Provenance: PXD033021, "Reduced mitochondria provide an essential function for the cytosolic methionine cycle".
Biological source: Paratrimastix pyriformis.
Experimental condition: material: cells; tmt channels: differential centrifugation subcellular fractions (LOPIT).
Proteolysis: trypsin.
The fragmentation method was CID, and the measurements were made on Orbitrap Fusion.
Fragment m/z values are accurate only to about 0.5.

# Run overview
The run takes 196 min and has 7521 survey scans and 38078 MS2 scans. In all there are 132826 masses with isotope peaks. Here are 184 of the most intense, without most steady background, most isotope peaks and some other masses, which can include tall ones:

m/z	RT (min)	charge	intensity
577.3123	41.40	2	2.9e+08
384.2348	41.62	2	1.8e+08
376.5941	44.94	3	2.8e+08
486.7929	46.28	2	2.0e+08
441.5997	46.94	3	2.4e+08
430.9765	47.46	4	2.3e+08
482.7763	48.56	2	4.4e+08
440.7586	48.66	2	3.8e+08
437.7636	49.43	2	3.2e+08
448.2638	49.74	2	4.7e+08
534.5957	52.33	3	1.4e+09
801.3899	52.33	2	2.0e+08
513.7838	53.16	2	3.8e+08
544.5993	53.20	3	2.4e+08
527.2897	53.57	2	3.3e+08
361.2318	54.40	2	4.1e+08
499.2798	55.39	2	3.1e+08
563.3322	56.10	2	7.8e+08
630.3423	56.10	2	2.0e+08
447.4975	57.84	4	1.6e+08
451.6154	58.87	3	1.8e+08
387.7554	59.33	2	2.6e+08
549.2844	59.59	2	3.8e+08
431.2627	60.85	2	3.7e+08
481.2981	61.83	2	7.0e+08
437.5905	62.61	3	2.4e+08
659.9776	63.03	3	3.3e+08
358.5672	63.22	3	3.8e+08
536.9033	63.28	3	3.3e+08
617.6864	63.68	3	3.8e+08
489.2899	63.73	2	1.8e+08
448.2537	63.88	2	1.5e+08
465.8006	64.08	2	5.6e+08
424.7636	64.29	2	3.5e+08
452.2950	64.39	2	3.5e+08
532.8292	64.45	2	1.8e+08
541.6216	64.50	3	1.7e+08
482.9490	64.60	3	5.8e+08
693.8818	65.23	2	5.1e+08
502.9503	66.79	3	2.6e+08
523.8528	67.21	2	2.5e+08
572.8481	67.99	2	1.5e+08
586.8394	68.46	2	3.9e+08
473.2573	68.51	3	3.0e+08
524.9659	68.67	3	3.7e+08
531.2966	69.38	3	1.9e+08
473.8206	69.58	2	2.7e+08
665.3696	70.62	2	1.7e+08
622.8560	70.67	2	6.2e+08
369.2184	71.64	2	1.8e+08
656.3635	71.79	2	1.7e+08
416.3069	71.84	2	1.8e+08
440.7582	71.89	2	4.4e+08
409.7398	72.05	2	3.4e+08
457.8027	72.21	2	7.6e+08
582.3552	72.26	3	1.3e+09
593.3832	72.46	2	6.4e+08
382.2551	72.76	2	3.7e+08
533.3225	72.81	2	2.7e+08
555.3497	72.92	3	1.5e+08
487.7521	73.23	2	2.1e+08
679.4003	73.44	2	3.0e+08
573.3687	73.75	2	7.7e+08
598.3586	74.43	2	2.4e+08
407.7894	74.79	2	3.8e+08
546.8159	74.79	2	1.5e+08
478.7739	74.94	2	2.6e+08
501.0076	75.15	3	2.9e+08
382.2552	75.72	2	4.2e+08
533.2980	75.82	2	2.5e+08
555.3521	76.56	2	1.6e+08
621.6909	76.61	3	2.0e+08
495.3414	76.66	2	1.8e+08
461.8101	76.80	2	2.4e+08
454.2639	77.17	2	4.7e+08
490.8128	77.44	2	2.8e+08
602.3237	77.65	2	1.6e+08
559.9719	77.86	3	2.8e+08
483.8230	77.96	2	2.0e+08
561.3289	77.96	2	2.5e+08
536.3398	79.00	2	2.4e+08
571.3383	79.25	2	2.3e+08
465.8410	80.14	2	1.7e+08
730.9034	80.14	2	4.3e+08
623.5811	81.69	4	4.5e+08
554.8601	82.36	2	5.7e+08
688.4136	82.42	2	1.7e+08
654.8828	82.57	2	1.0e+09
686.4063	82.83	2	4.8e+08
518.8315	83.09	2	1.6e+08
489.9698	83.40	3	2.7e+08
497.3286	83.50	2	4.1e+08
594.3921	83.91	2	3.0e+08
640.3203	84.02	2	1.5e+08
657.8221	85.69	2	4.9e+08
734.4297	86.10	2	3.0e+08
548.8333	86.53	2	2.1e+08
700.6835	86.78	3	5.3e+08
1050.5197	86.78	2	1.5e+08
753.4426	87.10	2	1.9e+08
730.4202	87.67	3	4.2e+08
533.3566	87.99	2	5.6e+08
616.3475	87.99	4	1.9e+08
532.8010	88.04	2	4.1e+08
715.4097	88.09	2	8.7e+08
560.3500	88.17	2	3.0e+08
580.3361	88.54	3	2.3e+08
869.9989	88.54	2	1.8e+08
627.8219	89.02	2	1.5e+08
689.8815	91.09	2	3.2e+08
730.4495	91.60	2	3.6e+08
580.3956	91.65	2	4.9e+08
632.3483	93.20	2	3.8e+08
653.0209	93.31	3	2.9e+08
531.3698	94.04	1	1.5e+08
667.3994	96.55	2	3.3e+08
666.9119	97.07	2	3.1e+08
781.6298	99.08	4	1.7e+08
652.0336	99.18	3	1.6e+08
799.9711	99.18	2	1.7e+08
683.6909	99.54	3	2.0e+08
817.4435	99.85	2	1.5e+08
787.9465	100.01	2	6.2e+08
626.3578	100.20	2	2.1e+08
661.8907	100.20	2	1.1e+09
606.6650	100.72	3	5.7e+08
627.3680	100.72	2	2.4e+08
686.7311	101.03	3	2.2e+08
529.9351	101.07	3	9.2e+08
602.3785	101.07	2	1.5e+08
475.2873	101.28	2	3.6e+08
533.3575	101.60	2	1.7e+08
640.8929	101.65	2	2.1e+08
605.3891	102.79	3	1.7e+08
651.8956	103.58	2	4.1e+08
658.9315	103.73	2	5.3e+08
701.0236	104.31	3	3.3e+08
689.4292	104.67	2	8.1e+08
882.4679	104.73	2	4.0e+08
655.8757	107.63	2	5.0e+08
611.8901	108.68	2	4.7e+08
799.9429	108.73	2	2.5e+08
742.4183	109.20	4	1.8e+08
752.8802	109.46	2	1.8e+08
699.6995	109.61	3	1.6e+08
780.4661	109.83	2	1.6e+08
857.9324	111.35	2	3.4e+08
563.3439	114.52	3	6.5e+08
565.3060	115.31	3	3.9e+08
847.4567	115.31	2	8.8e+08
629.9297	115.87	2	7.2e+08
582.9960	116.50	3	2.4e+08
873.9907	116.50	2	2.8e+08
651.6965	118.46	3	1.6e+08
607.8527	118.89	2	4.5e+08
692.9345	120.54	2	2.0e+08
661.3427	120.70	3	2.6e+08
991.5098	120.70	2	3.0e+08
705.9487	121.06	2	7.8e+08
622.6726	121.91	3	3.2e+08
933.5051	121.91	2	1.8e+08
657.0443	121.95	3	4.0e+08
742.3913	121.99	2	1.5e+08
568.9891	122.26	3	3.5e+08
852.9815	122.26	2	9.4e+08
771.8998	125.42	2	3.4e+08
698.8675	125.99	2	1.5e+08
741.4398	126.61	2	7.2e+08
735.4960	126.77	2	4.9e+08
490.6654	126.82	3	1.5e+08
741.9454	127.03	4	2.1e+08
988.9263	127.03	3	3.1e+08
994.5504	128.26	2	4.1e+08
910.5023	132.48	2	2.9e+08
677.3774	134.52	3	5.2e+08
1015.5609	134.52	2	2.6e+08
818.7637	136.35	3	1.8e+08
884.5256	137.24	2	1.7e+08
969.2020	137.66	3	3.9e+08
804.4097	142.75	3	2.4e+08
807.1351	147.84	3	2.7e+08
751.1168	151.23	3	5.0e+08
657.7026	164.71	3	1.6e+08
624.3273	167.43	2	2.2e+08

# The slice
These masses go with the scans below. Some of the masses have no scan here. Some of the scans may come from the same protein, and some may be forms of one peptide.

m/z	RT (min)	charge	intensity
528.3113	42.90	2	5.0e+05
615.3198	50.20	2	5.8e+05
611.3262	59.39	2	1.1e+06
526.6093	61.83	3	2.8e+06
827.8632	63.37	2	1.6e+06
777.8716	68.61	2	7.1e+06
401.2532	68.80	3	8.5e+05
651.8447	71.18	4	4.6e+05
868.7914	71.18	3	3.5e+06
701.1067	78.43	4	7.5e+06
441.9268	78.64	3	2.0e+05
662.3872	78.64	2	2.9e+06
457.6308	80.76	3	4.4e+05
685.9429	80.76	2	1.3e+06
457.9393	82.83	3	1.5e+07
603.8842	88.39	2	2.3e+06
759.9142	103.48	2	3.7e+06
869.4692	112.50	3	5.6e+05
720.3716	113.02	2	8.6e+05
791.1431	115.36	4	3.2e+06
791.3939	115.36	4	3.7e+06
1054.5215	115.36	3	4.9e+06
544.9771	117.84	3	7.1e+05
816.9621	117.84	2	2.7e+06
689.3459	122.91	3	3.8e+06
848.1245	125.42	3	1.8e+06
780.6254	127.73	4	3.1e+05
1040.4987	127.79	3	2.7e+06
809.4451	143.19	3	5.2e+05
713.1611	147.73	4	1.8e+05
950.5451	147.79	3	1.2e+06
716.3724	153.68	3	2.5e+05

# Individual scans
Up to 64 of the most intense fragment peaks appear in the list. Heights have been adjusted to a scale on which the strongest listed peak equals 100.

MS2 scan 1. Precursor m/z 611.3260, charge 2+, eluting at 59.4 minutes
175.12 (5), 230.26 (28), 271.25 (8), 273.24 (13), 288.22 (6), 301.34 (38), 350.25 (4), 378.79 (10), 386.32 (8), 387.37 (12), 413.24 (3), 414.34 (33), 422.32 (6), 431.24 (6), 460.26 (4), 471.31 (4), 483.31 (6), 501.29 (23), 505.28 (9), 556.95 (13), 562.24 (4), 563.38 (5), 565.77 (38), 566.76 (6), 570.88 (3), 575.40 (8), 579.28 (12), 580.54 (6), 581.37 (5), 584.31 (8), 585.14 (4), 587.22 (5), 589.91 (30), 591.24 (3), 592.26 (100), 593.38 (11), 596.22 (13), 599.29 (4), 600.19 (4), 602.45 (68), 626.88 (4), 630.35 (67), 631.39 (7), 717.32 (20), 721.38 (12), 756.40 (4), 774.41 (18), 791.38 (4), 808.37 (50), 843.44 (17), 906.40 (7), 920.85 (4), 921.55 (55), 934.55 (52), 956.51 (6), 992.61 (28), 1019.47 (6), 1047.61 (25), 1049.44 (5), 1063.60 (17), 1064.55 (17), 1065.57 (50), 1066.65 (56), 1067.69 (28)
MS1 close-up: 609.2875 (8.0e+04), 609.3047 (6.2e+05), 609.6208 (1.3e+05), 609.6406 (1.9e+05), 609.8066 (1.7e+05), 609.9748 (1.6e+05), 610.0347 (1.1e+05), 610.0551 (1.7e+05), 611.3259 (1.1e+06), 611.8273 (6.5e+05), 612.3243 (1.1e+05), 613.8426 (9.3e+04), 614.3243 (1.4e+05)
Annotation:
592.26 y5
602.45 parent-H2O^2
630.35 b4
921.55 y8
934.55 b7
808.37 y7
301.34 b1
414.34 b2
1047.61 b8
501.29 b3
717.32 b5
774.41 b6
273.24 a1
721.38 y6
593.38 y5 M+1
505.28 y4
386.32 a2
271.25 y2-NH3
631.39 b4 M+1
431.24 y3-NH3
288.22 y2
483.31 b3-H2O
175.12 y1
791.38 y7-NH3
756.40 b6-H2O
Top hit: (tmt)-ALSESGC(cam)LR
Chance of being right: 99%
Other contenders: none close
From: KxDL domain-containing protein (PAPYR_3964, A0ABQ8UQS7)

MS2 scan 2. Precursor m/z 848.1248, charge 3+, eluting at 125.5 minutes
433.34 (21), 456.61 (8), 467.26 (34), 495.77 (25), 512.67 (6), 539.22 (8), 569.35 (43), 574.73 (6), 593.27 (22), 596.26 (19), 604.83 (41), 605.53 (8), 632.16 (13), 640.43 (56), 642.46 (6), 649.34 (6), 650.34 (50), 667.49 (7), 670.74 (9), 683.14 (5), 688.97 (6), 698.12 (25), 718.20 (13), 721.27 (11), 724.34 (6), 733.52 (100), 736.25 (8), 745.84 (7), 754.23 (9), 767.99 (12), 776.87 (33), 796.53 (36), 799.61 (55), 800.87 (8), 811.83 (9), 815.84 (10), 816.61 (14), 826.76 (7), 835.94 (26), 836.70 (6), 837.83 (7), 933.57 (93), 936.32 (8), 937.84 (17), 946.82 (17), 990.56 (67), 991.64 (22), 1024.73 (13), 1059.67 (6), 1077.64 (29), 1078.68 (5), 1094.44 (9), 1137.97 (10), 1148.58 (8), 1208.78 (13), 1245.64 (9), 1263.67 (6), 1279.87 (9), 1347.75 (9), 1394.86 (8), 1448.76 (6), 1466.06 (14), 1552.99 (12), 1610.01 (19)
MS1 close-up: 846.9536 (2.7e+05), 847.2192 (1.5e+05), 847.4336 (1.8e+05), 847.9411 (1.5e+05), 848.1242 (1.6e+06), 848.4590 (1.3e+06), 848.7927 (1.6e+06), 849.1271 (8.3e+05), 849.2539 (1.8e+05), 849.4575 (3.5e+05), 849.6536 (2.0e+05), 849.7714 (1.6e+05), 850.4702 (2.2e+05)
Annotation:
733.52 b12^2
933.57 y7
990.56 y8
640.43 b10^2
799.61 b5
650.34 y4
569.35 b3
796.53 b14-H2O^2
467.26 y7^2
776.87 b13^2
1077.64 y9
495.77 y8^2
698.12 b11^2
593.27 y3
991.64 y8 M+1
433.34 y2
1610.01 b14
1466.06 b12
1208.78 b9
1024.73 b7
767.99 b13-H2O^2
1552.99 b13
721.27 y5
1137.97 b8
1279.87 b10
1245.64 y11-H2O
670.74 b4
456.61 b2
1394.86 b11
1148.58 y10
539.22 y9^2
688.97 b11-H2O^2
574.73 y10^2
1059.67 y9-H2O
1263.67 y11
642.46 a4
1078.68 y9 M+1
Top hit: (tmt)-LLLTEPQLAADASGPDAGC(cam)GK(tmt)
Chance of being right: 99%
Other contenders: none close
From: C2 domain-containing protein (PAPYR_905, A0ABQ8UT28)

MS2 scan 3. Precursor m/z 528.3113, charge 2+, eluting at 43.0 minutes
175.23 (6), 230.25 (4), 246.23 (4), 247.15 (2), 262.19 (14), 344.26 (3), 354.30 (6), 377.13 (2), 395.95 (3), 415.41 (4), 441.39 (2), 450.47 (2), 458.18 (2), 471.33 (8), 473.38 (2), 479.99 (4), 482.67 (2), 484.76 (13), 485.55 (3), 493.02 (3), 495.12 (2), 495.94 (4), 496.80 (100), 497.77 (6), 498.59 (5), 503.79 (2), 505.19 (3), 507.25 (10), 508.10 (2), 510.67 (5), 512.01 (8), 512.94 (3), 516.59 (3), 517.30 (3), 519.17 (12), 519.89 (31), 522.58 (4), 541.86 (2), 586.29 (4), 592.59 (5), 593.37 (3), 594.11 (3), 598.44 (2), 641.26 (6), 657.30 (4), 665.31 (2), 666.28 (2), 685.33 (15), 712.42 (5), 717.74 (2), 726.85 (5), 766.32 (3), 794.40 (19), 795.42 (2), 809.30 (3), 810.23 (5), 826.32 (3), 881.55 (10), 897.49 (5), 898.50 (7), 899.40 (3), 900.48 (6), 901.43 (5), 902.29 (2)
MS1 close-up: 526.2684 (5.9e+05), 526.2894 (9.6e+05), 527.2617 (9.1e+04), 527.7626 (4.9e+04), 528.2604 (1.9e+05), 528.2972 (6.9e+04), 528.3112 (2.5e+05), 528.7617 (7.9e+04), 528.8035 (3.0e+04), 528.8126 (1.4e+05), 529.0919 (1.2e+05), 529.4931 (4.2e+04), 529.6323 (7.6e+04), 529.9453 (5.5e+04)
Annotation:
685.33 b5
519.17 parent-H2O^2
881.55 b7
175.23 y1
354.30 y3-NH3
641.26 y6
712.42 y7
415.41 b2
586.29 b4
344.26 b1
Top hit: (tmt)-NANGVPVR
Chance of being right: 65%
Other contenders: none close
From: Choice-of-anchor D domain (PAPYR_5643, A0ABQ8UIP6), if the peptide is right

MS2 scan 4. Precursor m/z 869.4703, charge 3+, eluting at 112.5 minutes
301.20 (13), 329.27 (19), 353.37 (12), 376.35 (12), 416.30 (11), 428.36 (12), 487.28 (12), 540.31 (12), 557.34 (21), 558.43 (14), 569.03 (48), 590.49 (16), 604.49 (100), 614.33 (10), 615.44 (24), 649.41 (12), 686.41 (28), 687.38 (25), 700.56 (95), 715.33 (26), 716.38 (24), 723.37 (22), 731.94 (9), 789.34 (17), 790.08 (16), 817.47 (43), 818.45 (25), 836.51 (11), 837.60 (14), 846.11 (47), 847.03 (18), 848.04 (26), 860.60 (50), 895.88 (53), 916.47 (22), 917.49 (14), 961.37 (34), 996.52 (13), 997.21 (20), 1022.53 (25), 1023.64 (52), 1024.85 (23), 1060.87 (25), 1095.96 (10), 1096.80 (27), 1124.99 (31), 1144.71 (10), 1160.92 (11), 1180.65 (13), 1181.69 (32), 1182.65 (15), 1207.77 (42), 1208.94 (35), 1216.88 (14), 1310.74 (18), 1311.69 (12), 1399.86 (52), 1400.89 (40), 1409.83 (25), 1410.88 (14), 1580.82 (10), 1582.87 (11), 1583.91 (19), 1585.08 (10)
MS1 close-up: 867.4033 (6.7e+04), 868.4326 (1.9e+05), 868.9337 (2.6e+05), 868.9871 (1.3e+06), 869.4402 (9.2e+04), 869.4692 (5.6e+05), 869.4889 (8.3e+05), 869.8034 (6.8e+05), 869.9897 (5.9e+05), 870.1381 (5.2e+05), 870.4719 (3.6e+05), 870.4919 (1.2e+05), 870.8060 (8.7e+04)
Annotation:
604.49 b10^2 or b4-H2O
700.56 y14^2
895.88 b16^2
1399.86 y14
569.03 b9^2
846.11 b15^2
817.47 y8
1207.77 b10
1400.89 y14 M+1
1208.94 b10 M+1
961.37 b17^2
1124.99 b21^2
686.41 y7
1060.87 b19^2
818.45 y8 M+1
615.44 y6
916.47 y9
789.34 b14^2
1216.88 b23^2
917.49 y9 M+1
996.52 b18^2
301.20 b1
487.28 y5
540.31 b8^2
836.51 b6
416.30 y4
1144.71 y11
731.94 b13^2
Top hit: (tmt)-AHLATIQDGAPSADLVMAQAGALR
Chance of being right: 99%
Other contenders: none close
From: C2 domain-containing protein (PAPYR_905, A0ABQ8UT28)

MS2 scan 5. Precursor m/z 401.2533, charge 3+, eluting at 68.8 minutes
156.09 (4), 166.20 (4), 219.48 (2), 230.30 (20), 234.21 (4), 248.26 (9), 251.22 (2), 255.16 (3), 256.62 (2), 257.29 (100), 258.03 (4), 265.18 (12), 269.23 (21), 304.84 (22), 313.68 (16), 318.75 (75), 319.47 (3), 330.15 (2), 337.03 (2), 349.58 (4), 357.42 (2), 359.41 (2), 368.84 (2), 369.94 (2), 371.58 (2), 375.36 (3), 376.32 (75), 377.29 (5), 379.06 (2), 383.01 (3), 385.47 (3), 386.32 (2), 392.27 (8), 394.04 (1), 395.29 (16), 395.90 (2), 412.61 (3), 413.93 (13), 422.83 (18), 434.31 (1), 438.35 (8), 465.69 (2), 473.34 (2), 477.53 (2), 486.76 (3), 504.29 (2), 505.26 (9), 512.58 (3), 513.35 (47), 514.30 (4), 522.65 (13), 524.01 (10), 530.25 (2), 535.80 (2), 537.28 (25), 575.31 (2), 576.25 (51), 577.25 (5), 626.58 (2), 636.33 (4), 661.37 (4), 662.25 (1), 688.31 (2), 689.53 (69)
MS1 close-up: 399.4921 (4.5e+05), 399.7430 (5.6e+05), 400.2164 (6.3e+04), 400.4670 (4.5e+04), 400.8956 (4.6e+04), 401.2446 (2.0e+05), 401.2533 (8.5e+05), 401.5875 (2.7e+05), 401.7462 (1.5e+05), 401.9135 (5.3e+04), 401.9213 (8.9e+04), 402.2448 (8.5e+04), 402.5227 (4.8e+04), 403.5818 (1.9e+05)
Annotation:
257.29 y2^2 or y5^3
376.32 y1
689.53 b5
576.25 b4
513.35 y2
395.29 parent-H2O^3
313.68 y3^2
413.93 b6^2
505.26 b3
577.25 b4 M+1
514.30 y2 M+1
626.58 y3
Top hit: (tmt)-FGAALHK(tmt)
Chance of being right: 99%
Other contenders: none close
From: ubiquitinyl hydrolase 1 (PAPYR_4377, A0ABQ8UNN6)

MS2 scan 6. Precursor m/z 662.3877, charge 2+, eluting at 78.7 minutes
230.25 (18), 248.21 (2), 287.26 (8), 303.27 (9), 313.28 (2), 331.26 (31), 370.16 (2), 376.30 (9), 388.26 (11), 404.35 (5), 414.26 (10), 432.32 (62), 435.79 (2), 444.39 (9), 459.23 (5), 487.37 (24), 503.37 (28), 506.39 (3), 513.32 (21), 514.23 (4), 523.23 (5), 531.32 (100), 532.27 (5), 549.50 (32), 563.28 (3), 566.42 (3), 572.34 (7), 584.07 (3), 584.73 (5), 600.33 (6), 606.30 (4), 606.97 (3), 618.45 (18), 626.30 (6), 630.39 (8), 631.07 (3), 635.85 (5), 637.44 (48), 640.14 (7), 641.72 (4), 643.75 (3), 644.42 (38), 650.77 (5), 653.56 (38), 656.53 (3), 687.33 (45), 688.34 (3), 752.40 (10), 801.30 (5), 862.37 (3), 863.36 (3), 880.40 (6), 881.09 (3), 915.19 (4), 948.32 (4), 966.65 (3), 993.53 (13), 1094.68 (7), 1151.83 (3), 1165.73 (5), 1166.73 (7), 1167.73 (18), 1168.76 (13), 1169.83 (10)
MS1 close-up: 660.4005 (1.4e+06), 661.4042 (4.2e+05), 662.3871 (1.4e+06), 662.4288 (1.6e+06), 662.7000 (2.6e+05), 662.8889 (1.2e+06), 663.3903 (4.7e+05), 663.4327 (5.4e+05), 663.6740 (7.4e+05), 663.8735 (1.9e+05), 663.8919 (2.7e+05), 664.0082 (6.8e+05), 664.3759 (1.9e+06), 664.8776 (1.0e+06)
Annotation:
637.44 y3
687.33 b4
653.56 parent-H2O^2
331.26 b1
993.53 y6
752.40 y4
444.39 b2
376.30 y1
303.27 a1
572.34 b3
880.40 y5
523.23 y2
506.39 y2-NH3
688.34 b4 M+1
Top hit: (tmt)-TLQDNFK(tmt)
Chance of being right: 99%
Other contenders: none close
From: Developmentally-regulated GTP-binding protein 2 (PAPYR_3672, A0ABQ8UM67)

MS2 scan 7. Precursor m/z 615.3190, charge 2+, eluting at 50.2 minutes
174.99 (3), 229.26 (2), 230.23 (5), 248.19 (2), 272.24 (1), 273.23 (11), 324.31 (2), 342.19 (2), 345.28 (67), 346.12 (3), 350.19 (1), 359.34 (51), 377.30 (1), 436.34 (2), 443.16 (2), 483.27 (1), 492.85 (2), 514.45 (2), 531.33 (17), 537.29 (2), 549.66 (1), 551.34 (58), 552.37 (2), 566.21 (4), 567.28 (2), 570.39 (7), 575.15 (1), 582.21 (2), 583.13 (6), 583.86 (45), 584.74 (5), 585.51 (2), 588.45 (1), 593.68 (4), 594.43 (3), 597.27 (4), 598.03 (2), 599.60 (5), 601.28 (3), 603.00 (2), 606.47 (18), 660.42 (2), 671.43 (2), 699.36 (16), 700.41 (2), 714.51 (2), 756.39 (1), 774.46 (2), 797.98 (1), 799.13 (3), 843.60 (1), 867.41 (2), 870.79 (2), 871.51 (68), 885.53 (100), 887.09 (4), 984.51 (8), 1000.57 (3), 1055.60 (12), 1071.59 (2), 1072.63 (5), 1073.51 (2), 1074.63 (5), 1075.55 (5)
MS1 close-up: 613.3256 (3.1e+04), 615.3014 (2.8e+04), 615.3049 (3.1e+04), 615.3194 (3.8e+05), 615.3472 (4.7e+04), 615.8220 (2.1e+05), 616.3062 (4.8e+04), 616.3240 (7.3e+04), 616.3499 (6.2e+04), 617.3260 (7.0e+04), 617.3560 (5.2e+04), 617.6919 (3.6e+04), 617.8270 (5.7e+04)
Annotation:
885.53 y8
871.51 b6
345.28 b1
359.34 y3
606.47 parent-H2O^2
531.33 y5
699.36 b4
1055.60 b8
984.51 b7
570.39 b3
660.42 y6
867.41 y8-H2O
700.41 b4 M+1
Top hit: (tmt)-DPQEGDLAR
Chance of being right: 99%
Other contenders: none close
From: C2 domain-containing protein (PAPYR_905, A0ABQ8UT28)

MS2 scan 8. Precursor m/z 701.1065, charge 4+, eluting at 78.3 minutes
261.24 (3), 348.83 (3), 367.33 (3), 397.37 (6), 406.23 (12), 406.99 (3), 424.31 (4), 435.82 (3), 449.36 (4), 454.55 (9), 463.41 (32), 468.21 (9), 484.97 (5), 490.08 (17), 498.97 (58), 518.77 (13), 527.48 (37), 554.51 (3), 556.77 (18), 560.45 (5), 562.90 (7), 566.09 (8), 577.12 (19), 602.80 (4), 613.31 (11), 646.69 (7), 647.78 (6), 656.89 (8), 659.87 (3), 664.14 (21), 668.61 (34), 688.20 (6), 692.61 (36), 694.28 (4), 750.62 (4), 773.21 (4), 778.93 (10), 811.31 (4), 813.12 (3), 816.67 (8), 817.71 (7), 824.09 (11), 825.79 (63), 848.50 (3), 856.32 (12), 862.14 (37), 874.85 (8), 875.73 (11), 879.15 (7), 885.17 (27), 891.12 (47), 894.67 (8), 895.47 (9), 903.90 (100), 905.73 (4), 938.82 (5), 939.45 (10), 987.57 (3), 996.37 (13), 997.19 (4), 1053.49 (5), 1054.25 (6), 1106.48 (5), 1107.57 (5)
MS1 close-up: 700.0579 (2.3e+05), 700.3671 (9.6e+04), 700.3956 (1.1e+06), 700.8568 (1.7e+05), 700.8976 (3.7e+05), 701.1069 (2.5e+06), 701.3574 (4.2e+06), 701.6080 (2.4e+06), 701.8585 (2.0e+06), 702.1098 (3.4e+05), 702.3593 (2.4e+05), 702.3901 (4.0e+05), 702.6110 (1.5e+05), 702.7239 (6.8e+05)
Annotation: no ion series assigned
Top hit: unknown

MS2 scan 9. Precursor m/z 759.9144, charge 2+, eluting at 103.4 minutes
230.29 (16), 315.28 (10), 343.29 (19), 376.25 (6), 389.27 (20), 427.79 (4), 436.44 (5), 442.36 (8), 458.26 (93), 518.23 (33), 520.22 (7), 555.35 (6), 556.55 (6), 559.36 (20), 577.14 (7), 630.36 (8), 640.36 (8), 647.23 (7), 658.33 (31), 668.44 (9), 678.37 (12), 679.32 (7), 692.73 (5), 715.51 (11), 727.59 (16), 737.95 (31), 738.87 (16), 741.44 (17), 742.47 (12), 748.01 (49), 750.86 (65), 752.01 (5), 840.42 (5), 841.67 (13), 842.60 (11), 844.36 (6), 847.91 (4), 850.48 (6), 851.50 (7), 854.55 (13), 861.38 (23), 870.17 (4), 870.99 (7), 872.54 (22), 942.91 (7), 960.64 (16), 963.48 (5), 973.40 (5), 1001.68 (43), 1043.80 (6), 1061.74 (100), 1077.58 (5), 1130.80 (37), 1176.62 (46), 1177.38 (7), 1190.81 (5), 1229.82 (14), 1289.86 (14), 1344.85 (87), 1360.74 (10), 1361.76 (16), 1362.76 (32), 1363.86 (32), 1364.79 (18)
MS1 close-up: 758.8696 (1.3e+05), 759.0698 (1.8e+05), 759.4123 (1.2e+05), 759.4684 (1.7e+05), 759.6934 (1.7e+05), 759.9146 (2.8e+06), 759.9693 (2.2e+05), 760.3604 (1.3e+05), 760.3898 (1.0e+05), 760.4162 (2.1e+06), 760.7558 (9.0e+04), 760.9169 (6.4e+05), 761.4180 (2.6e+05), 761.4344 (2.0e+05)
Annotation:
1061.74 y9
458.26 b2
1344.85 b10
750.86 parent-H2O^2
1176.62 y10
1001.68 b7
1130.80 b8
518.23 y4
658.33 b4
861.38 y7
872.54 b6
559.36 b3
389.27 y3
343.29 b1
741.44 b5-H2O
960.64 y8
1229.82 b9
854.55 b6-H2O
315.28 a1
630.36 a4 or y5-NH3
640.36 b4-H2O
647.23 y5
844.36 y7-NH3
Top hit: (tmt)-IDTVTLEEVDR
Chance of being right: 99%
Other contenders: none close
From: Developmentally-regulated GTP-binding protein 2 (PAPYR_3672, A0ABQ8UM67)

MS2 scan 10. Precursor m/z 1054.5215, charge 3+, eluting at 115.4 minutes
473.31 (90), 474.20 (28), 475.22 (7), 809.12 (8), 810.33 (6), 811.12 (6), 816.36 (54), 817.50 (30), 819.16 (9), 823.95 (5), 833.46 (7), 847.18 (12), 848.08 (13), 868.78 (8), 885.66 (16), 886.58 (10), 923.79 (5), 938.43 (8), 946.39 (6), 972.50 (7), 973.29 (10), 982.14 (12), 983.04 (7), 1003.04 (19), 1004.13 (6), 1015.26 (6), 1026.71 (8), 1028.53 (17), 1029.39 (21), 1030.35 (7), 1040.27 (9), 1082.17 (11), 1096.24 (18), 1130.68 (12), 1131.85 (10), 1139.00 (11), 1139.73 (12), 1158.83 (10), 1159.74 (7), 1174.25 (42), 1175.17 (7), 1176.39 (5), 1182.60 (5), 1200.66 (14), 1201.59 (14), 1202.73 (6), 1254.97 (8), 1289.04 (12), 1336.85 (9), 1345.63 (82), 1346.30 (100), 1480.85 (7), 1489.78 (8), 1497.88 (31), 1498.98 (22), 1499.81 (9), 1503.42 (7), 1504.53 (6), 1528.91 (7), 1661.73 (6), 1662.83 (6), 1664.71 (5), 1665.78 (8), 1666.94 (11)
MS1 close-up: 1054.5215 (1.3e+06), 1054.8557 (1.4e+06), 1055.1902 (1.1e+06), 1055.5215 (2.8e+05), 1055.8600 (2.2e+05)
Annotation:
473.31 y2
816.36 b5
1497.88 y11
817.50 b5 M+1
474.20 y2 M+1
1498.98 y11 M+1
1028.53 b7
885.66 y6
1200.66 b9
1139.00 b18^2
886.58 y6 M+1
1158.83 y8
938.43 b15^2
868.78 y13^2
809.12 y12-H2O^2
1159.74 y8 M+1
1480.85 y11-NH3
1664.71 b13
823.95 b13-H2O^2
1182.60 b9-H2O
Top hit: (tmt)-VWGEDPDATPETHPIEWSPEADPK(tmt)
Chance of being right: 90%
Other contenders: none close
From: Pre-mRNA-splicing factor prp5 (PAPYR_3289, A0ABQ8UP91)

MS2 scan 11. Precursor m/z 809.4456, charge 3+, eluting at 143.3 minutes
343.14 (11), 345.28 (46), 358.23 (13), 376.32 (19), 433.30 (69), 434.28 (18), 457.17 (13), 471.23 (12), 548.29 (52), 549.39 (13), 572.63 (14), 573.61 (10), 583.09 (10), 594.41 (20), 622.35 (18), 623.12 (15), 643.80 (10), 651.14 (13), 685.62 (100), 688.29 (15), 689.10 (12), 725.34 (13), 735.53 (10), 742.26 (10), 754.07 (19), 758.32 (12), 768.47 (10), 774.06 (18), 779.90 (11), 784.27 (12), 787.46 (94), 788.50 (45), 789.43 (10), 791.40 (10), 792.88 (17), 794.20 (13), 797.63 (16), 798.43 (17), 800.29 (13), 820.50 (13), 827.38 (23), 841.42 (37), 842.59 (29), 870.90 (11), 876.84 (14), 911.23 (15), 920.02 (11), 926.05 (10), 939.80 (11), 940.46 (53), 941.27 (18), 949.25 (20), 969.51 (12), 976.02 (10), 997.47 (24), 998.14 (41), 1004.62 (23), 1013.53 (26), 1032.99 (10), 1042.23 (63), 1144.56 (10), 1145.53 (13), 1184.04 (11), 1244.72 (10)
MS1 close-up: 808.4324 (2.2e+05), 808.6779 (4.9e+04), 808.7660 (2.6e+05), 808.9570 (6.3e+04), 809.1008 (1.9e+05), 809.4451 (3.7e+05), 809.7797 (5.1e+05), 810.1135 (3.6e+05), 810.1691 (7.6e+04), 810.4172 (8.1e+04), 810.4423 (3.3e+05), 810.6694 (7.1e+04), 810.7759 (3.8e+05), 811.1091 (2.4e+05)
Annotation: no ion series assigned
Top hit: unassigned

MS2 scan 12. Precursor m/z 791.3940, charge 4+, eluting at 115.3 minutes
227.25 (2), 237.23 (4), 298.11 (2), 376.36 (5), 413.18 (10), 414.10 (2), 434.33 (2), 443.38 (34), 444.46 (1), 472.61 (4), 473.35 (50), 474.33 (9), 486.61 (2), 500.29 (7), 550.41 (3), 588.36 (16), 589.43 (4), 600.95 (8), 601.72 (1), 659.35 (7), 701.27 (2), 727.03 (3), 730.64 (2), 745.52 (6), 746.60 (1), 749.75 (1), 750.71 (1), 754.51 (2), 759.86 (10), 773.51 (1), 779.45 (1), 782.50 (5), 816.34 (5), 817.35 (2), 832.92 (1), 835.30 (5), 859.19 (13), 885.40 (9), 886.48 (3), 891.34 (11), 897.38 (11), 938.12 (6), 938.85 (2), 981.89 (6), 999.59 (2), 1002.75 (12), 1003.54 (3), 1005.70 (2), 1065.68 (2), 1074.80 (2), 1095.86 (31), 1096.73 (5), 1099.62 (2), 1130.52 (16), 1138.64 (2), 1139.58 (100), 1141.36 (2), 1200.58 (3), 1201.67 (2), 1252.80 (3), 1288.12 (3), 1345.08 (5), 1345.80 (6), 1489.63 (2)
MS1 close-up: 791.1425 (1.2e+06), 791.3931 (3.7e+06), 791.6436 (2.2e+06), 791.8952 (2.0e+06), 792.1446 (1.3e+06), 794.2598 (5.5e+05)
Annotation:
473.35 y2
443.38 y6^2
1095.86 b17^2
1130.52 b18-H2O^2 or b18-NH3^2
588.36 y3
1002.75 b16^2
474.33 y2 M+1
885.40 y6 or a6
659.35 y4
938.12 b15^2
376.36 y1
816.34 b5
1345.08 b22^2
237.23 y2^2
589.43 y3 M+1
1200.58 b9
1201.67 b9 M+1
817.35 b5 M+1
Top hit: (tmt)-VWGEDPDATPETHPIEWSPEADPK(tmt) via the M+1 peak
Chance of being right: 99%
Other contenders: none close
From: Pre-mRNA-splicing factor prp5 (PAPYR_3289, A0ABQ8UP91)

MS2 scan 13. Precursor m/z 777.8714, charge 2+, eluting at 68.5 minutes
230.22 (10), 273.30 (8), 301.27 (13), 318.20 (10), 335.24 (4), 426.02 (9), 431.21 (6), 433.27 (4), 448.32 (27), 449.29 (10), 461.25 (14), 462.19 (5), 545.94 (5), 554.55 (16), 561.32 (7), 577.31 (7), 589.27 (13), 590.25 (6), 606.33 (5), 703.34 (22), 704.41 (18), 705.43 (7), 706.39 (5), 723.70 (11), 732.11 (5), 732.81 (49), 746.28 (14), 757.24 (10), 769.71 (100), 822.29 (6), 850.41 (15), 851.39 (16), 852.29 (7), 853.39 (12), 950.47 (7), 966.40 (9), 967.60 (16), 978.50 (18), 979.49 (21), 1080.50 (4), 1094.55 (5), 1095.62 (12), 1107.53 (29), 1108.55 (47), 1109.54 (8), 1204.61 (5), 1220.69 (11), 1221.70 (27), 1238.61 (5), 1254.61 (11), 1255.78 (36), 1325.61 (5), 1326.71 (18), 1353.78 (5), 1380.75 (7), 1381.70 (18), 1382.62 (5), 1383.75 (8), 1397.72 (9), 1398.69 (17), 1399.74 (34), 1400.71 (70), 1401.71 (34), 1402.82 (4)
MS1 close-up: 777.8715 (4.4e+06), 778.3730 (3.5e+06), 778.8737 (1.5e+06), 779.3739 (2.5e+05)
Annotation:
769.71 parent-NH3^2
1107.53 b7
448.32 y3
703.34 b4
978.50 b6
850.41 b5
461.25 b2
589.27 b3
301.27 b1
1220.69 b8
1254.61 y9
318.20 y2-NH3
449.29 y3 M+1
966.40 y7
273.30 a1
561.32 a3
577.31 y4
950.47 a6
1380.75 b9
590.25 b3 M+1
431.21 y3-NH3
1094.55 y8
462.19 b2 M+1
335.24 y2
433.27 a2
Top hit: (tmt)-AC(cam)QNFQELC(cam)R
Chance of being right: 99%
Other contenders: none close
From: peptidylprolyl isomerase (PAPYR_9065, A0ABQ8U966)

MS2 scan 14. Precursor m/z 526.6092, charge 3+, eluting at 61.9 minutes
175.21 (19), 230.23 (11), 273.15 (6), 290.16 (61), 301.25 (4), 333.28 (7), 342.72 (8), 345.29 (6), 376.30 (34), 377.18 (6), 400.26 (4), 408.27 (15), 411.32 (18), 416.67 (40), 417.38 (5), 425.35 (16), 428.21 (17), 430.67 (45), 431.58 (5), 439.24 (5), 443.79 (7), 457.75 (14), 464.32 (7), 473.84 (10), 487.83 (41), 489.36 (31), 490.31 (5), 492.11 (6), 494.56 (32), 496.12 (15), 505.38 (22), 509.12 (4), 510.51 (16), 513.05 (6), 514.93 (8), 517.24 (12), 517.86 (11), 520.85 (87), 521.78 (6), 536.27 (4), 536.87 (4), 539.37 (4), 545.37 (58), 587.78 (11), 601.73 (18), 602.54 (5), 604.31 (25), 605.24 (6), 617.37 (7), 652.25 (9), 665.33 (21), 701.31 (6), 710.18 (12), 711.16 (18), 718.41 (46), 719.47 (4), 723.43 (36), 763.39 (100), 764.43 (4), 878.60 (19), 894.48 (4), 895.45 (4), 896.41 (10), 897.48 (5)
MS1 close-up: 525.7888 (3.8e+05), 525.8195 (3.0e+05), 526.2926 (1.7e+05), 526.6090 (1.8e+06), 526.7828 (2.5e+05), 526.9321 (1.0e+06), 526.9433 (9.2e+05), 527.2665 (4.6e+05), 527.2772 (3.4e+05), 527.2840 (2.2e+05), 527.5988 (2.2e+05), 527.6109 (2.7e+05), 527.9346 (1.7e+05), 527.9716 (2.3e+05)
Annotation:
520.85 parent-H2O^3
545.37 b7^2
718.41 y4
430.67 b5^2
487.83 b6^2
723.43 b4
376.30 y1
489.36 y2
604.31 y3
601.73 b8^2
428.21 y5^2
652.25 b3
617.37 y8^2
345.29 b1
605.24 y3 M+1
377.18 y1 M+1
490.31 y2 M+1
536.27 b7-H2O^2
719.47 y4 M+1
Top hit: (tmt)-DFC(cam)AHNDIK(tmt)
Chance of being right: 99%
Other contenders: none close
From: Thioredoxin domain-containing protein (PAPYR_4644, A0ABQ8UM47)

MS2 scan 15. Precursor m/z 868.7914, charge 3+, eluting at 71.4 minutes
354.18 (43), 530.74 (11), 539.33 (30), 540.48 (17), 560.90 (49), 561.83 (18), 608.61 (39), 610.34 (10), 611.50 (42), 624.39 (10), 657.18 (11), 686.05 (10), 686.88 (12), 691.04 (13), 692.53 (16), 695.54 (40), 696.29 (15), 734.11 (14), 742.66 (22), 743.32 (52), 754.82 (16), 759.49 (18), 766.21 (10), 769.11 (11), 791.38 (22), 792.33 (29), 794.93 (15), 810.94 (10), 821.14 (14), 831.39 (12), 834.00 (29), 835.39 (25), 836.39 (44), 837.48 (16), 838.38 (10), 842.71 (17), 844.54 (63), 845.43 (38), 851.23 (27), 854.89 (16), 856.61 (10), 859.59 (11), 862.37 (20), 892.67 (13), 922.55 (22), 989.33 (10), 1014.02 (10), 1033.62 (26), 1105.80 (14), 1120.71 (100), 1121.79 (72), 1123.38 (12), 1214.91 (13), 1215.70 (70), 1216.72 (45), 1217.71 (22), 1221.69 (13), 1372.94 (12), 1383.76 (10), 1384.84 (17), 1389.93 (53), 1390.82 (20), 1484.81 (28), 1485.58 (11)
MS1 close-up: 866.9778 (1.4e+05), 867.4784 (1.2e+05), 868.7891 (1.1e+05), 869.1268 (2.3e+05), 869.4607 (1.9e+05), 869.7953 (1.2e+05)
Annotation:
1120.71 y11
1121.79 y11 M+1
1215.70 b11 or b24^2
844.54 b8-H2O
1389.93 y14
743.32 b14^2
560.90 y11^2
611.50 y12^2
695.54 y14^2
608.61 b11^2
845.43 b8-H2O M+1
539.33 y5
1484.81 b14
1033.62 b20^2
835.39 y8
922.55 y9
791.38 b7 or b15^2
1390.82 y14 M+1
759.49 y15^2
692.53 b13^2
734.11 b14-H2O^2
1221.69 y12
657.18 b12^2
610.34 y6
1383.76 b13
Top hit: (tmt)-ASTAGSSAPQQPATPTSPQAPAPVR
Chance of being right: 90%
Other contenders: none close
From: Thioredoxin domain-containing protein (PAPYR_4644, A0ABQ8UM47)

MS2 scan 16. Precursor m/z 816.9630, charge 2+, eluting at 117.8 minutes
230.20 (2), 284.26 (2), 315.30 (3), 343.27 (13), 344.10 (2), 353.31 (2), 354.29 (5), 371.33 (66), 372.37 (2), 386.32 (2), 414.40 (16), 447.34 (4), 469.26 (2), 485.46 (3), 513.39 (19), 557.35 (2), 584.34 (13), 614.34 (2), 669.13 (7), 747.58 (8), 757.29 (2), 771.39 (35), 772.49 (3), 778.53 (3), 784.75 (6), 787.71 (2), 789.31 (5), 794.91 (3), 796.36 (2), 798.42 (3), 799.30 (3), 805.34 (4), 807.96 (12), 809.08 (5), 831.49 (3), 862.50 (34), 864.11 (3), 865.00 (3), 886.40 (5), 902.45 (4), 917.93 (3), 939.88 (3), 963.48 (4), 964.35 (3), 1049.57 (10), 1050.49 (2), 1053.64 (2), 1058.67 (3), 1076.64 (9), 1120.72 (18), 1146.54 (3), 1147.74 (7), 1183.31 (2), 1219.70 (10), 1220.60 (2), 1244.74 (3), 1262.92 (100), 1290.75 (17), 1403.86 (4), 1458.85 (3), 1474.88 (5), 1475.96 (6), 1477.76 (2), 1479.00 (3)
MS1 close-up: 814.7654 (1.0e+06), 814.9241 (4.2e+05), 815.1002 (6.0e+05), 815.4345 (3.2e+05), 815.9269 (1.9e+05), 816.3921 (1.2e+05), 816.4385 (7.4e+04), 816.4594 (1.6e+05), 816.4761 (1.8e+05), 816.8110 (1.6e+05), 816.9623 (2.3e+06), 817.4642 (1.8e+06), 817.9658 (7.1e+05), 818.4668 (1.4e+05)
Annotation:
1262.92 b10
371.33 y3
771.39 y7
862.50 b6
513.39 b3
1120.72 y10
1290.75 y12
414.40 b2
343.27 b1
584.34 b4
807.96 parent-H2O^2
1049.57 y9
1219.70 y11
1076.64 b8
747.58 b5
1147.74 b9
354.29 y3-NH3
886.40 y8
963.48 b7
1058.67 b8-H2O
1244.74 b10-H2O
315.30 a1
485.46 a3
772.49 y7 M+1
964.35 b7 M+1
1458.85 b12
353.31 y3-H2O
1050.49 y9 M+1
372.37 y3 M+1
469.26 y4-NH3
557.35 y5
386.32 a2
1220.60 y11 M+1
Top hit: (tmt)-LAVAYDTLADPVR
Chance of being right: 99%
Other contenders: none close
From: Choice-of-anchor D domain (PAPYR_5643, A0ABQ8UIP6)

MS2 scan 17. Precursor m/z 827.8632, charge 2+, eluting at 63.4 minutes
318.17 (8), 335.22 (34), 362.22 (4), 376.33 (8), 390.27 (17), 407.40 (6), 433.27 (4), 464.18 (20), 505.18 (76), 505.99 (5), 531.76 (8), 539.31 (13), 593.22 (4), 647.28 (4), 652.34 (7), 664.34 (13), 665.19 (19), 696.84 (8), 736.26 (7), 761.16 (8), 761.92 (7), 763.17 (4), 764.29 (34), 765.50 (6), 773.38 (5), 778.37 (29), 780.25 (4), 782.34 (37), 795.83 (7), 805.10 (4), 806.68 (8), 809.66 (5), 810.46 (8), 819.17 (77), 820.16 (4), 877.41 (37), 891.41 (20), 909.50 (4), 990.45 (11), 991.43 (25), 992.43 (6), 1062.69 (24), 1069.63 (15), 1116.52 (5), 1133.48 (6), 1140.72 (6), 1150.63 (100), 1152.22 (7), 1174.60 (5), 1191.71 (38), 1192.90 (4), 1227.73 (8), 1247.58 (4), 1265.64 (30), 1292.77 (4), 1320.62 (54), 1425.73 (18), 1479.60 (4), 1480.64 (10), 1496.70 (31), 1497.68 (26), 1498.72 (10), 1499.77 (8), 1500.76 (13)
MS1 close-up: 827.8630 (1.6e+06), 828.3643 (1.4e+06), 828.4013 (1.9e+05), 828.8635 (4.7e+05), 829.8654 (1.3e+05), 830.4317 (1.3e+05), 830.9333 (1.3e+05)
Annotation:
1150.63 y9
819.17 parent-H2O^2
505.18 b2
1320.62 b9
1191.71 b8
877.41 b5
335.22 y2
764.29 b4
1265.64 y10
778.37 y6
991.43 b6
1062.69 b7
891.41 y7
464.18 y3
665.19 b3
390.27 b1
664.34 y5
990.45 y8
1480.64 b10
318.17 y2-NH3
736.26 a4
1133.48 y9-NH3
992.43 b6 M+1
1174.60 b8-NH3
505.99 b2 M+1
362.22 a1
593.22 y4
1192.90 b8 M+1
1247.58 y10-H2O
Top hit: (tmt)-C(cam)DC(cam)VINAEEC(cam)R
Chance of being right: 99%
Other contenders: none close
From: Thioredoxin domain-containing protein (PAPYR_4644, A0ABQ8UM47)

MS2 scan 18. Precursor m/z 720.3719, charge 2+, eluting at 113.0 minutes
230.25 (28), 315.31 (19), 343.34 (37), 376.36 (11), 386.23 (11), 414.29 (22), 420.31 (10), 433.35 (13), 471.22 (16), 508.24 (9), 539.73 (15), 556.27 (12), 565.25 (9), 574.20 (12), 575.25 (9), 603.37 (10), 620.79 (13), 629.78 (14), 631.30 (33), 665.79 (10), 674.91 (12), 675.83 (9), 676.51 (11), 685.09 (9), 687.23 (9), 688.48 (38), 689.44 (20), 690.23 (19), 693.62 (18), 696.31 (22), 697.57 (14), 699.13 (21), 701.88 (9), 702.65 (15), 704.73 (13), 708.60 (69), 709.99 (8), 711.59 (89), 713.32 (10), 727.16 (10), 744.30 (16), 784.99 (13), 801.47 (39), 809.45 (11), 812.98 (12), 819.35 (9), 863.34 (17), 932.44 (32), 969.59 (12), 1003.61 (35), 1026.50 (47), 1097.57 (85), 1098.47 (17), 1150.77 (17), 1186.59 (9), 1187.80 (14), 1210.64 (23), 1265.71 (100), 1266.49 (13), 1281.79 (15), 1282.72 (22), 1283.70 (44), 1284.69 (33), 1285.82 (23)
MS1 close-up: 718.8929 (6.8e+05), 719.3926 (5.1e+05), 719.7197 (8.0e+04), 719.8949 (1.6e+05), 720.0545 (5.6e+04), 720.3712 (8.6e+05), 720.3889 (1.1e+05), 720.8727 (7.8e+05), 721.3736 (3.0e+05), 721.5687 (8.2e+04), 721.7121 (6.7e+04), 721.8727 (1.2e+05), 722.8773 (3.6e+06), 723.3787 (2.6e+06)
Annotation:
1265.71 b10
711.59 parent-H2O^2
1097.57 y10
1026.50 y9
801.47 b6
343.34 b1
1003.61 b8
631.30 b4
932.44 b7
696.31 y6
414.29 b2
315.31 a1
1150.77 b9
1098.47 y10 M+1
471.22 b3
969.59 y8
809.45 y7
603.37 a4
508.24 y4
Top hit: (tmt)-LAGC(cam)LGMAFDR
Chance of being right: 99%
Other contenders: none close
From: C2 domain-containing protein (PAPYR_905, A0ABQ8UT28)

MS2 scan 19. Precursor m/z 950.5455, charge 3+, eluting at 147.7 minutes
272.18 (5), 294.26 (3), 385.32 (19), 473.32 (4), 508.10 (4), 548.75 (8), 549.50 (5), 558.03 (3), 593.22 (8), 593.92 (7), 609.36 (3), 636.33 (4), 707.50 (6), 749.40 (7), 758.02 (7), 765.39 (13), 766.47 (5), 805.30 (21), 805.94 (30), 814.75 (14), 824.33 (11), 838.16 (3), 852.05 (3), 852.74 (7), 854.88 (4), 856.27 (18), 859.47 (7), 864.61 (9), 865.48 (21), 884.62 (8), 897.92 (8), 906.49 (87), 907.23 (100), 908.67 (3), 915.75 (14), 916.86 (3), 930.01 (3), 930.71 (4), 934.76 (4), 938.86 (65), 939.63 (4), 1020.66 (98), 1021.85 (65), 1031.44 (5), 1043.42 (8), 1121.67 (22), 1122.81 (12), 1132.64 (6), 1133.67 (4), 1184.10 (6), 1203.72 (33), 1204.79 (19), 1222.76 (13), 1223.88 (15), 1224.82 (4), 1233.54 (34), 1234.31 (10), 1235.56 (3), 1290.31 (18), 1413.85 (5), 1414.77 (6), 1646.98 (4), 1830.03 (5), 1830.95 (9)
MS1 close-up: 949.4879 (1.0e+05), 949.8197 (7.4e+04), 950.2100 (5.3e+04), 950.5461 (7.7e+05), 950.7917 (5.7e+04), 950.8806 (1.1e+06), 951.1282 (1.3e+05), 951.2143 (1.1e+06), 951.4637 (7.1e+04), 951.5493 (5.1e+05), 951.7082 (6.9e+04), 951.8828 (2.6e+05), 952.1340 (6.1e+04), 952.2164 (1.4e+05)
Annotation:
1020.66 y10
906.49 b17-H2O^2
1021.85 y10 M+1
1233.54 b24^2
1203.72 b11 or y25^2
805.94 b15-H2O^2 or b15-NH3^2
1121.67 y11
865.48 b16^2
385.32 y3
856.27 b16-H2O^2
915.75 b17^2
814.75 b15^2
765.39 y7
1222.76 y12
1122.81 y11 M+1
824.33 y16^2
1043.42 b20^2
859.47 b7
758.02 b14^2
1132.64 b10
707.50 b13^2
1830.03 b17
272.18 y2
1413.85 b13
1133.67 b10 M+1
1646.98 y16
Top hit: (tmt)-LTDSGGVATTAPITLTTPASPALVLPR
Chance of being right: 99%
Other contenders: none close
From: Choice-of-anchor D domain (PAPYR_5643, A0ABQ8UIP6)

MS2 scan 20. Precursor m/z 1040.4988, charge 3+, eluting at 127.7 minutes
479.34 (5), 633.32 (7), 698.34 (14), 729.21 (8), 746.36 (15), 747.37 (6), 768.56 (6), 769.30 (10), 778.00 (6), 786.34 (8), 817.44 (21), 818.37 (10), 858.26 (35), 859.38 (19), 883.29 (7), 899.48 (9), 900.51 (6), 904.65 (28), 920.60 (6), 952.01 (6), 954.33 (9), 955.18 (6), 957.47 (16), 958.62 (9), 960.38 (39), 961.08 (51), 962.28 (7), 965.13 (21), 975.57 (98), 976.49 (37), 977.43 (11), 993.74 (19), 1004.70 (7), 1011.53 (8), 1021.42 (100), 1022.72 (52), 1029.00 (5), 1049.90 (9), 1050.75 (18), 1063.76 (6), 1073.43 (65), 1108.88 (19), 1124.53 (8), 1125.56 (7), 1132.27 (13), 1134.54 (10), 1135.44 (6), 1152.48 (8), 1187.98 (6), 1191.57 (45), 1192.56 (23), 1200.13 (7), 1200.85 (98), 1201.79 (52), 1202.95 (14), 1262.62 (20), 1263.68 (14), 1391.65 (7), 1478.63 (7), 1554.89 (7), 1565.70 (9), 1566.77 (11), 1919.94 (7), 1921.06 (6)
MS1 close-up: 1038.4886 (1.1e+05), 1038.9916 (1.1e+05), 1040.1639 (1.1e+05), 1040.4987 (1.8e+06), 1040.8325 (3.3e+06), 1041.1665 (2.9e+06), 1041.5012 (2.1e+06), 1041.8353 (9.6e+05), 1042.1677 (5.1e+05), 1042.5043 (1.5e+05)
Annotation:
1021.42 y7
975.57 b7
1200.85 b9
1073.43 y19^2
1201.79 b9 M+1
1191.57 y9
960.38 y17^2
976.49 b7 M+1
858.26 y6
904.65 b6
1192.56 y9 M+1
817.44 b5
965.13 b17^2
1262.62 y10
1108.88 y20^2
859.38 y6 M+1
993.74 b18^2
957.47 b7-H2O
746.36 b4
698.34 y5
1263.68 y10 M+1
818.37 b5 M+1
1134.54 y8
958.62 b7-H2O M+1
1049.90 b19^2
1565.70 y13
1152.48 y21^2
1391.65 y11
883.29 y15^2
1554.89 b13
633.32 b3
1919.94 y17
1478.63 y12
920.60 b16-H2O^2
778.00 b13^2
1187.98 y22^2
1921.06 y17 M+1
747.37 b4 M+1
1135.44 y8 M+1
Top hit: (tmt)-FQQIASAPQPGSLSSEAGIYC(cam)C(cam)TFDR
Chance of being right: 99%
Other contenders: none close
From: Pre-mRNA-splicing factor prp5 (PAPYR_3289, A0ABQ8UP91)

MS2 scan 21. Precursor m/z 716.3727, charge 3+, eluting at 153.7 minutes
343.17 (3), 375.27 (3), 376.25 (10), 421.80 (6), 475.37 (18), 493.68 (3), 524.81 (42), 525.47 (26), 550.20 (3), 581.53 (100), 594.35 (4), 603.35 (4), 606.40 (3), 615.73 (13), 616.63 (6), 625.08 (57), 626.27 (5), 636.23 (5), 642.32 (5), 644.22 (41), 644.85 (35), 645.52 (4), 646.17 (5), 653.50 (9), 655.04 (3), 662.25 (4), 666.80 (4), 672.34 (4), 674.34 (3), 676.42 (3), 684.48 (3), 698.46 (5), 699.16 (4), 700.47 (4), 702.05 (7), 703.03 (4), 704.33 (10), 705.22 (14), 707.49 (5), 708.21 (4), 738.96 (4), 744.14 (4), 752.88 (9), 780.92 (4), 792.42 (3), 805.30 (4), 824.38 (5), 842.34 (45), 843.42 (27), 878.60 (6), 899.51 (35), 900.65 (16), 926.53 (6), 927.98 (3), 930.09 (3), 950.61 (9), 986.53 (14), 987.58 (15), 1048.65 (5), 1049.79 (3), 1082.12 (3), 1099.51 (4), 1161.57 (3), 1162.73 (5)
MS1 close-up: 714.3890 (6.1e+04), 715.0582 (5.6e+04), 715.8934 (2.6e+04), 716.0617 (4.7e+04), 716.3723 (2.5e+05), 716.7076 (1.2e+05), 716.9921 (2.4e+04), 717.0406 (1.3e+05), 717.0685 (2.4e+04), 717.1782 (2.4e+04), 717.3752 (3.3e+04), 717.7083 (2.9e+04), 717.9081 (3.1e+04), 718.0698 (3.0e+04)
Annotation:
581.53 b9^2
625.08 b10^2
842.34 y8
524.81 b8^2
644.22 y6
899.51 y9
843.42 y8 M+1
475.37 b7^2
900.65 y9 M+1
986.53 y10
752.88 b13^2
653.50 b11^2
702.05 b12^2
878.60 b6
1048.65 b8
1099.51 y11
1049.79 b8 M+1
1161.57 b9
375.27 y3
Top hit: (tmt)-FMGALEAVLSGPTPGDEAR
Chance of being right: 90%
Other contenders: none close
From: ZZ-type domain-containing protein (PAPYR_3114, A0ABQ8UMU1)

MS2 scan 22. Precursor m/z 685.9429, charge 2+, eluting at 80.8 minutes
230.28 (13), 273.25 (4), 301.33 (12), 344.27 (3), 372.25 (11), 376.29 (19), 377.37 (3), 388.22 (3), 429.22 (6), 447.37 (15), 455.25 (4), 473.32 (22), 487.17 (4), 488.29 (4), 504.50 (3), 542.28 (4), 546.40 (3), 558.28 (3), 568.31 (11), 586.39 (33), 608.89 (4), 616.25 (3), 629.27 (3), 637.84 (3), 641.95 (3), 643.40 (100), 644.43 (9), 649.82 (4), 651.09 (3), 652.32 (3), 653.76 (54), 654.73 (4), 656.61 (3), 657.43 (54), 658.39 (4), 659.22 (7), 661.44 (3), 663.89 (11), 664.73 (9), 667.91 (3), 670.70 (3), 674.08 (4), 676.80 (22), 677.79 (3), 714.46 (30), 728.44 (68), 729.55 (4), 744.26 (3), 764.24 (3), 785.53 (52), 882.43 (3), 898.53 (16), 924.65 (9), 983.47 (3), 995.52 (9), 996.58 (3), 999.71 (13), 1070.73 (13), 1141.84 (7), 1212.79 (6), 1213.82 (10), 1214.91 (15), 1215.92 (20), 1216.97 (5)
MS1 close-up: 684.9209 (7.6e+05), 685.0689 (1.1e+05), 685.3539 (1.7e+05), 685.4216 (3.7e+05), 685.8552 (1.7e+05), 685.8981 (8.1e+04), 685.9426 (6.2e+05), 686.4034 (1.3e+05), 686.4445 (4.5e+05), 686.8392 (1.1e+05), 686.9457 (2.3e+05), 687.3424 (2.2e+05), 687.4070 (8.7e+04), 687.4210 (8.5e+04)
Annotation:
643.40 y4
728.44 b6
657.43 b5
785.53 y6
586.39 b4
714.46 y5
473.32 b3
676.80 parent-H2O^2
376.29 y1
898.53 y7
447.37 y2
999.71 y8
1070.73 y9
301.33 b1
372.25 b2
568.31 b4-H2O
924.65 b8
995.52 b9
644.43 y4 M+1
658.39 b5 M+1
729.55 b6 M+1
455.25 b3-H2O
273.25 a1
546.40 y3
344.27 a2
996.58 b9 M+1
377.37 y1 M+1
Top hit: (tmt)-AATIAAPVAK(tmt)
Chance of being right: 99%
Other contenders: none close
From: C2 domain-containing protein (PAPYR_905, A0ABQ8UT28)

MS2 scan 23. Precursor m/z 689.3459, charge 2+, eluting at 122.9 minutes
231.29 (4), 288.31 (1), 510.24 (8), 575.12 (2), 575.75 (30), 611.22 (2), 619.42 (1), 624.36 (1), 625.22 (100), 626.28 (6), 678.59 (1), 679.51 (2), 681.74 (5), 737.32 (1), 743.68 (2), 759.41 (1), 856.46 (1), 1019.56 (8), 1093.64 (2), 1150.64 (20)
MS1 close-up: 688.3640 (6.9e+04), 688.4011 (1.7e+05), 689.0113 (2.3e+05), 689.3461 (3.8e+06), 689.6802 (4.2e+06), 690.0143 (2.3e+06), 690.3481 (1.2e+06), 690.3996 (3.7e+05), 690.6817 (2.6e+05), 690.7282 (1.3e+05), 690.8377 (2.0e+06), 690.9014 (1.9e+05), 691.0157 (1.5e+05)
Annotation: no ion series assigned
Top hit: none found

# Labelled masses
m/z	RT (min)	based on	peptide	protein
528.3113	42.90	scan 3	(tmt)-NANGVPVR (uncertain)	Choice-of-anchor D domain (A0ABQ8UIP6), if the peptide is right
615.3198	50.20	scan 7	(tmt)-DPQEGDLAR	C2 domain-containing protein (A0ABQ8UT28)
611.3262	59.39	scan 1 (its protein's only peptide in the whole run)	(tmt)-ALSESGC(cam)LR	KxDL domain-containing protein (A0ABQ8UQS7) (rests on one peptide)
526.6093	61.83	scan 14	(tmt)-DFC(cam)AHNDIK(tmt)	Thioredoxin domain-containing protein (A0ABQ8UM47)
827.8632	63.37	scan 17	(tmt)-C(cam)DC(cam)VINAEEC(cam)R	Thioredoxin domain-containing protein (A0ABQ8UM47)
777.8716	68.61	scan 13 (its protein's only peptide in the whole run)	(tmt)-AC(cam)QNFQELC(cam)R	peptidylprolyl isomerase (A0ABQ8U966) (rests on one peptide)
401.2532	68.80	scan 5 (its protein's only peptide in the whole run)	(tmt)-FGAALHK(tmt)	ubiquitinyl hydrolase 1 (A0ABQ8UNN6) (rests on one peptide)
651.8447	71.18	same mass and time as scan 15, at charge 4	(tmt)-ASTAGSSAPQQPATPTSPQAPAPVR	Thioredoxin domain-containing protein (A0ABQ8UM47)
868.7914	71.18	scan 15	(tmt)-ASTAGSSAPQQPATPTSPQAPAPVR	Thioredoxin domain-containing protein (A0ABQ8UM47)
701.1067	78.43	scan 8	unassigned	-
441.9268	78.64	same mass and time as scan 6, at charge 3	(tmt)-TLQDNFK(tmt)	Developmentally-regulated GTP-binding protein 2 (A0ABQ8UM67)
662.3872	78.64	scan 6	(tmt)-TLQDNFK(tmt)	Developmentally-regulated GTP-binding protein 2 (A0ABQ8UM67)
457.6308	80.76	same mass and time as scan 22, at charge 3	(tmt)-AATIAAPVAK(tmt)	C2 domain-containing protein (A0ABQ8UT28)
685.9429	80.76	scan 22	(tmt)-AATIAAPVAK(tmt)	C2 domain-containing protein (A0ABQ8UT28)
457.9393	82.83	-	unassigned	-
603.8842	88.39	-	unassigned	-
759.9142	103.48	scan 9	(tmt)-IDTVTLEEVDR	Developmentally-regulated GTP-binding protein 2 (A0ABQ8UM67)
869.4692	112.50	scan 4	(tmt)-AHLATIQDGAPSADLVMAQAGALR	C2 domain-containing protein (A0ABQ8UT28)
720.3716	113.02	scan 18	(tmt)-LAGC(cam)LGMAFDR	C2 domain-containing protein (A0ABQ8UT28)
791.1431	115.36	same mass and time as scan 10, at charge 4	(tmt)-VWGEDPDATPETHPIEWSPEADPK(tmt)	Pre-mRNA-splicing factor prp5 (A0ABQ8UP91)
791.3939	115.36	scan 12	(tmt)-VWGEDPDATPETHPIEWSPEADPK(tmt) via the M+1 peak	Pre-mRNA-splicing factor prp5 (A0ABQ8UP91)
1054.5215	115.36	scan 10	(tmt)-VWGEDPDATPETHPIEWSPEADPK(tmt)	Pre-mRNA-splicing factor prp5 (A0ABQ8UP91)
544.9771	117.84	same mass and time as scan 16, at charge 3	(tmt)-LAVAYDTLADPVR	Choice-of-anchor D domain (A0ABQ8UIP6)
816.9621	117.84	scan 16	(tmt)-LAVAYDTLADPVR	Choice-of-anchor D domain (A0ABQ8UIP6)
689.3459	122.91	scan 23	unassigned	-
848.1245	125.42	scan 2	(tmt)-LLLTEPQLAADASGPDAGC(cam)GK(tmt)	C2 domain-containing protein (A0ABQ8UT28)
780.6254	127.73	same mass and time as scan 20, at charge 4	(tmt)-FQQIASAPQPGSLSSEAGIYC(cam)C(cam)TFDR	Pre-mRNA-splicing factor prp5 (A0ABQ8UP91)
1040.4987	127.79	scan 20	(tmt)-FQQIASAPQPGSLSSEAGIYC(cam)C(cam)TFDR	Pre-mRNA-splicing factor prp5 (A0ABQ8UP91)
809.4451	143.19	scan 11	unassigned	-
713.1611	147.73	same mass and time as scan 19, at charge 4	(tmt)-LTDSGGVATTAPITLTTPASPALVLPR	Choice-of-anchor D domain (A0ABQ8UIP6)
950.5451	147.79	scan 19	(tmt)-LTDSGGVATTAPITLTTPASPALVLPR	Choice-of-anchor D domain (A0ABQ8UIP6)
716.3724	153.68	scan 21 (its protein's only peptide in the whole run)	(tmt)-FMGALEAVLSGPTPGDEAR	ZZ-type domain-containing protein (A0ABQ8UMU1) (rests on one peptide)

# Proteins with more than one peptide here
- Scans 2, 4, 7, 18 and 22: 5 peptides of C2 domain-containing protein (PAPYR_905, A0ABQ8UT28). These scans cover residues 138-147, 539-559, 1134-1142, 1449-1459 and 1644-1667 of its 1717 residues.
- Scans 6 and 9: 2 peptides of Developmentally-regulated GTP-binding protein 2 (PAPYR_3672, A0ABQ8UM67). These scans cover residues 205-215 and 282-288 of its 324 residues.
- Scans 10, 12 and 20: 2 peptides of Pre-mRNA-splicing factor prp5 (PAPYR_3289, A0ABQ8UP91). These scans cover residues 390-415 and 431-454 of its 456 residues.
- Scans 14, 15 and 17: 3 peptides of Thioredoxin domain-containing protein (PAPYR_4644, A0ABQ8UM47). These scans cover residues 479-489, 599-607 and 648-672 of its 776 residues.
- Scans 16 and 19: 2 peptides of Choice-of-anchor D domain (PAPYR_5643, A0ABQ8UIP6). These scans cover residues 197-209 and 247-273 of its 2750 residues. Scan 3 may belong here too.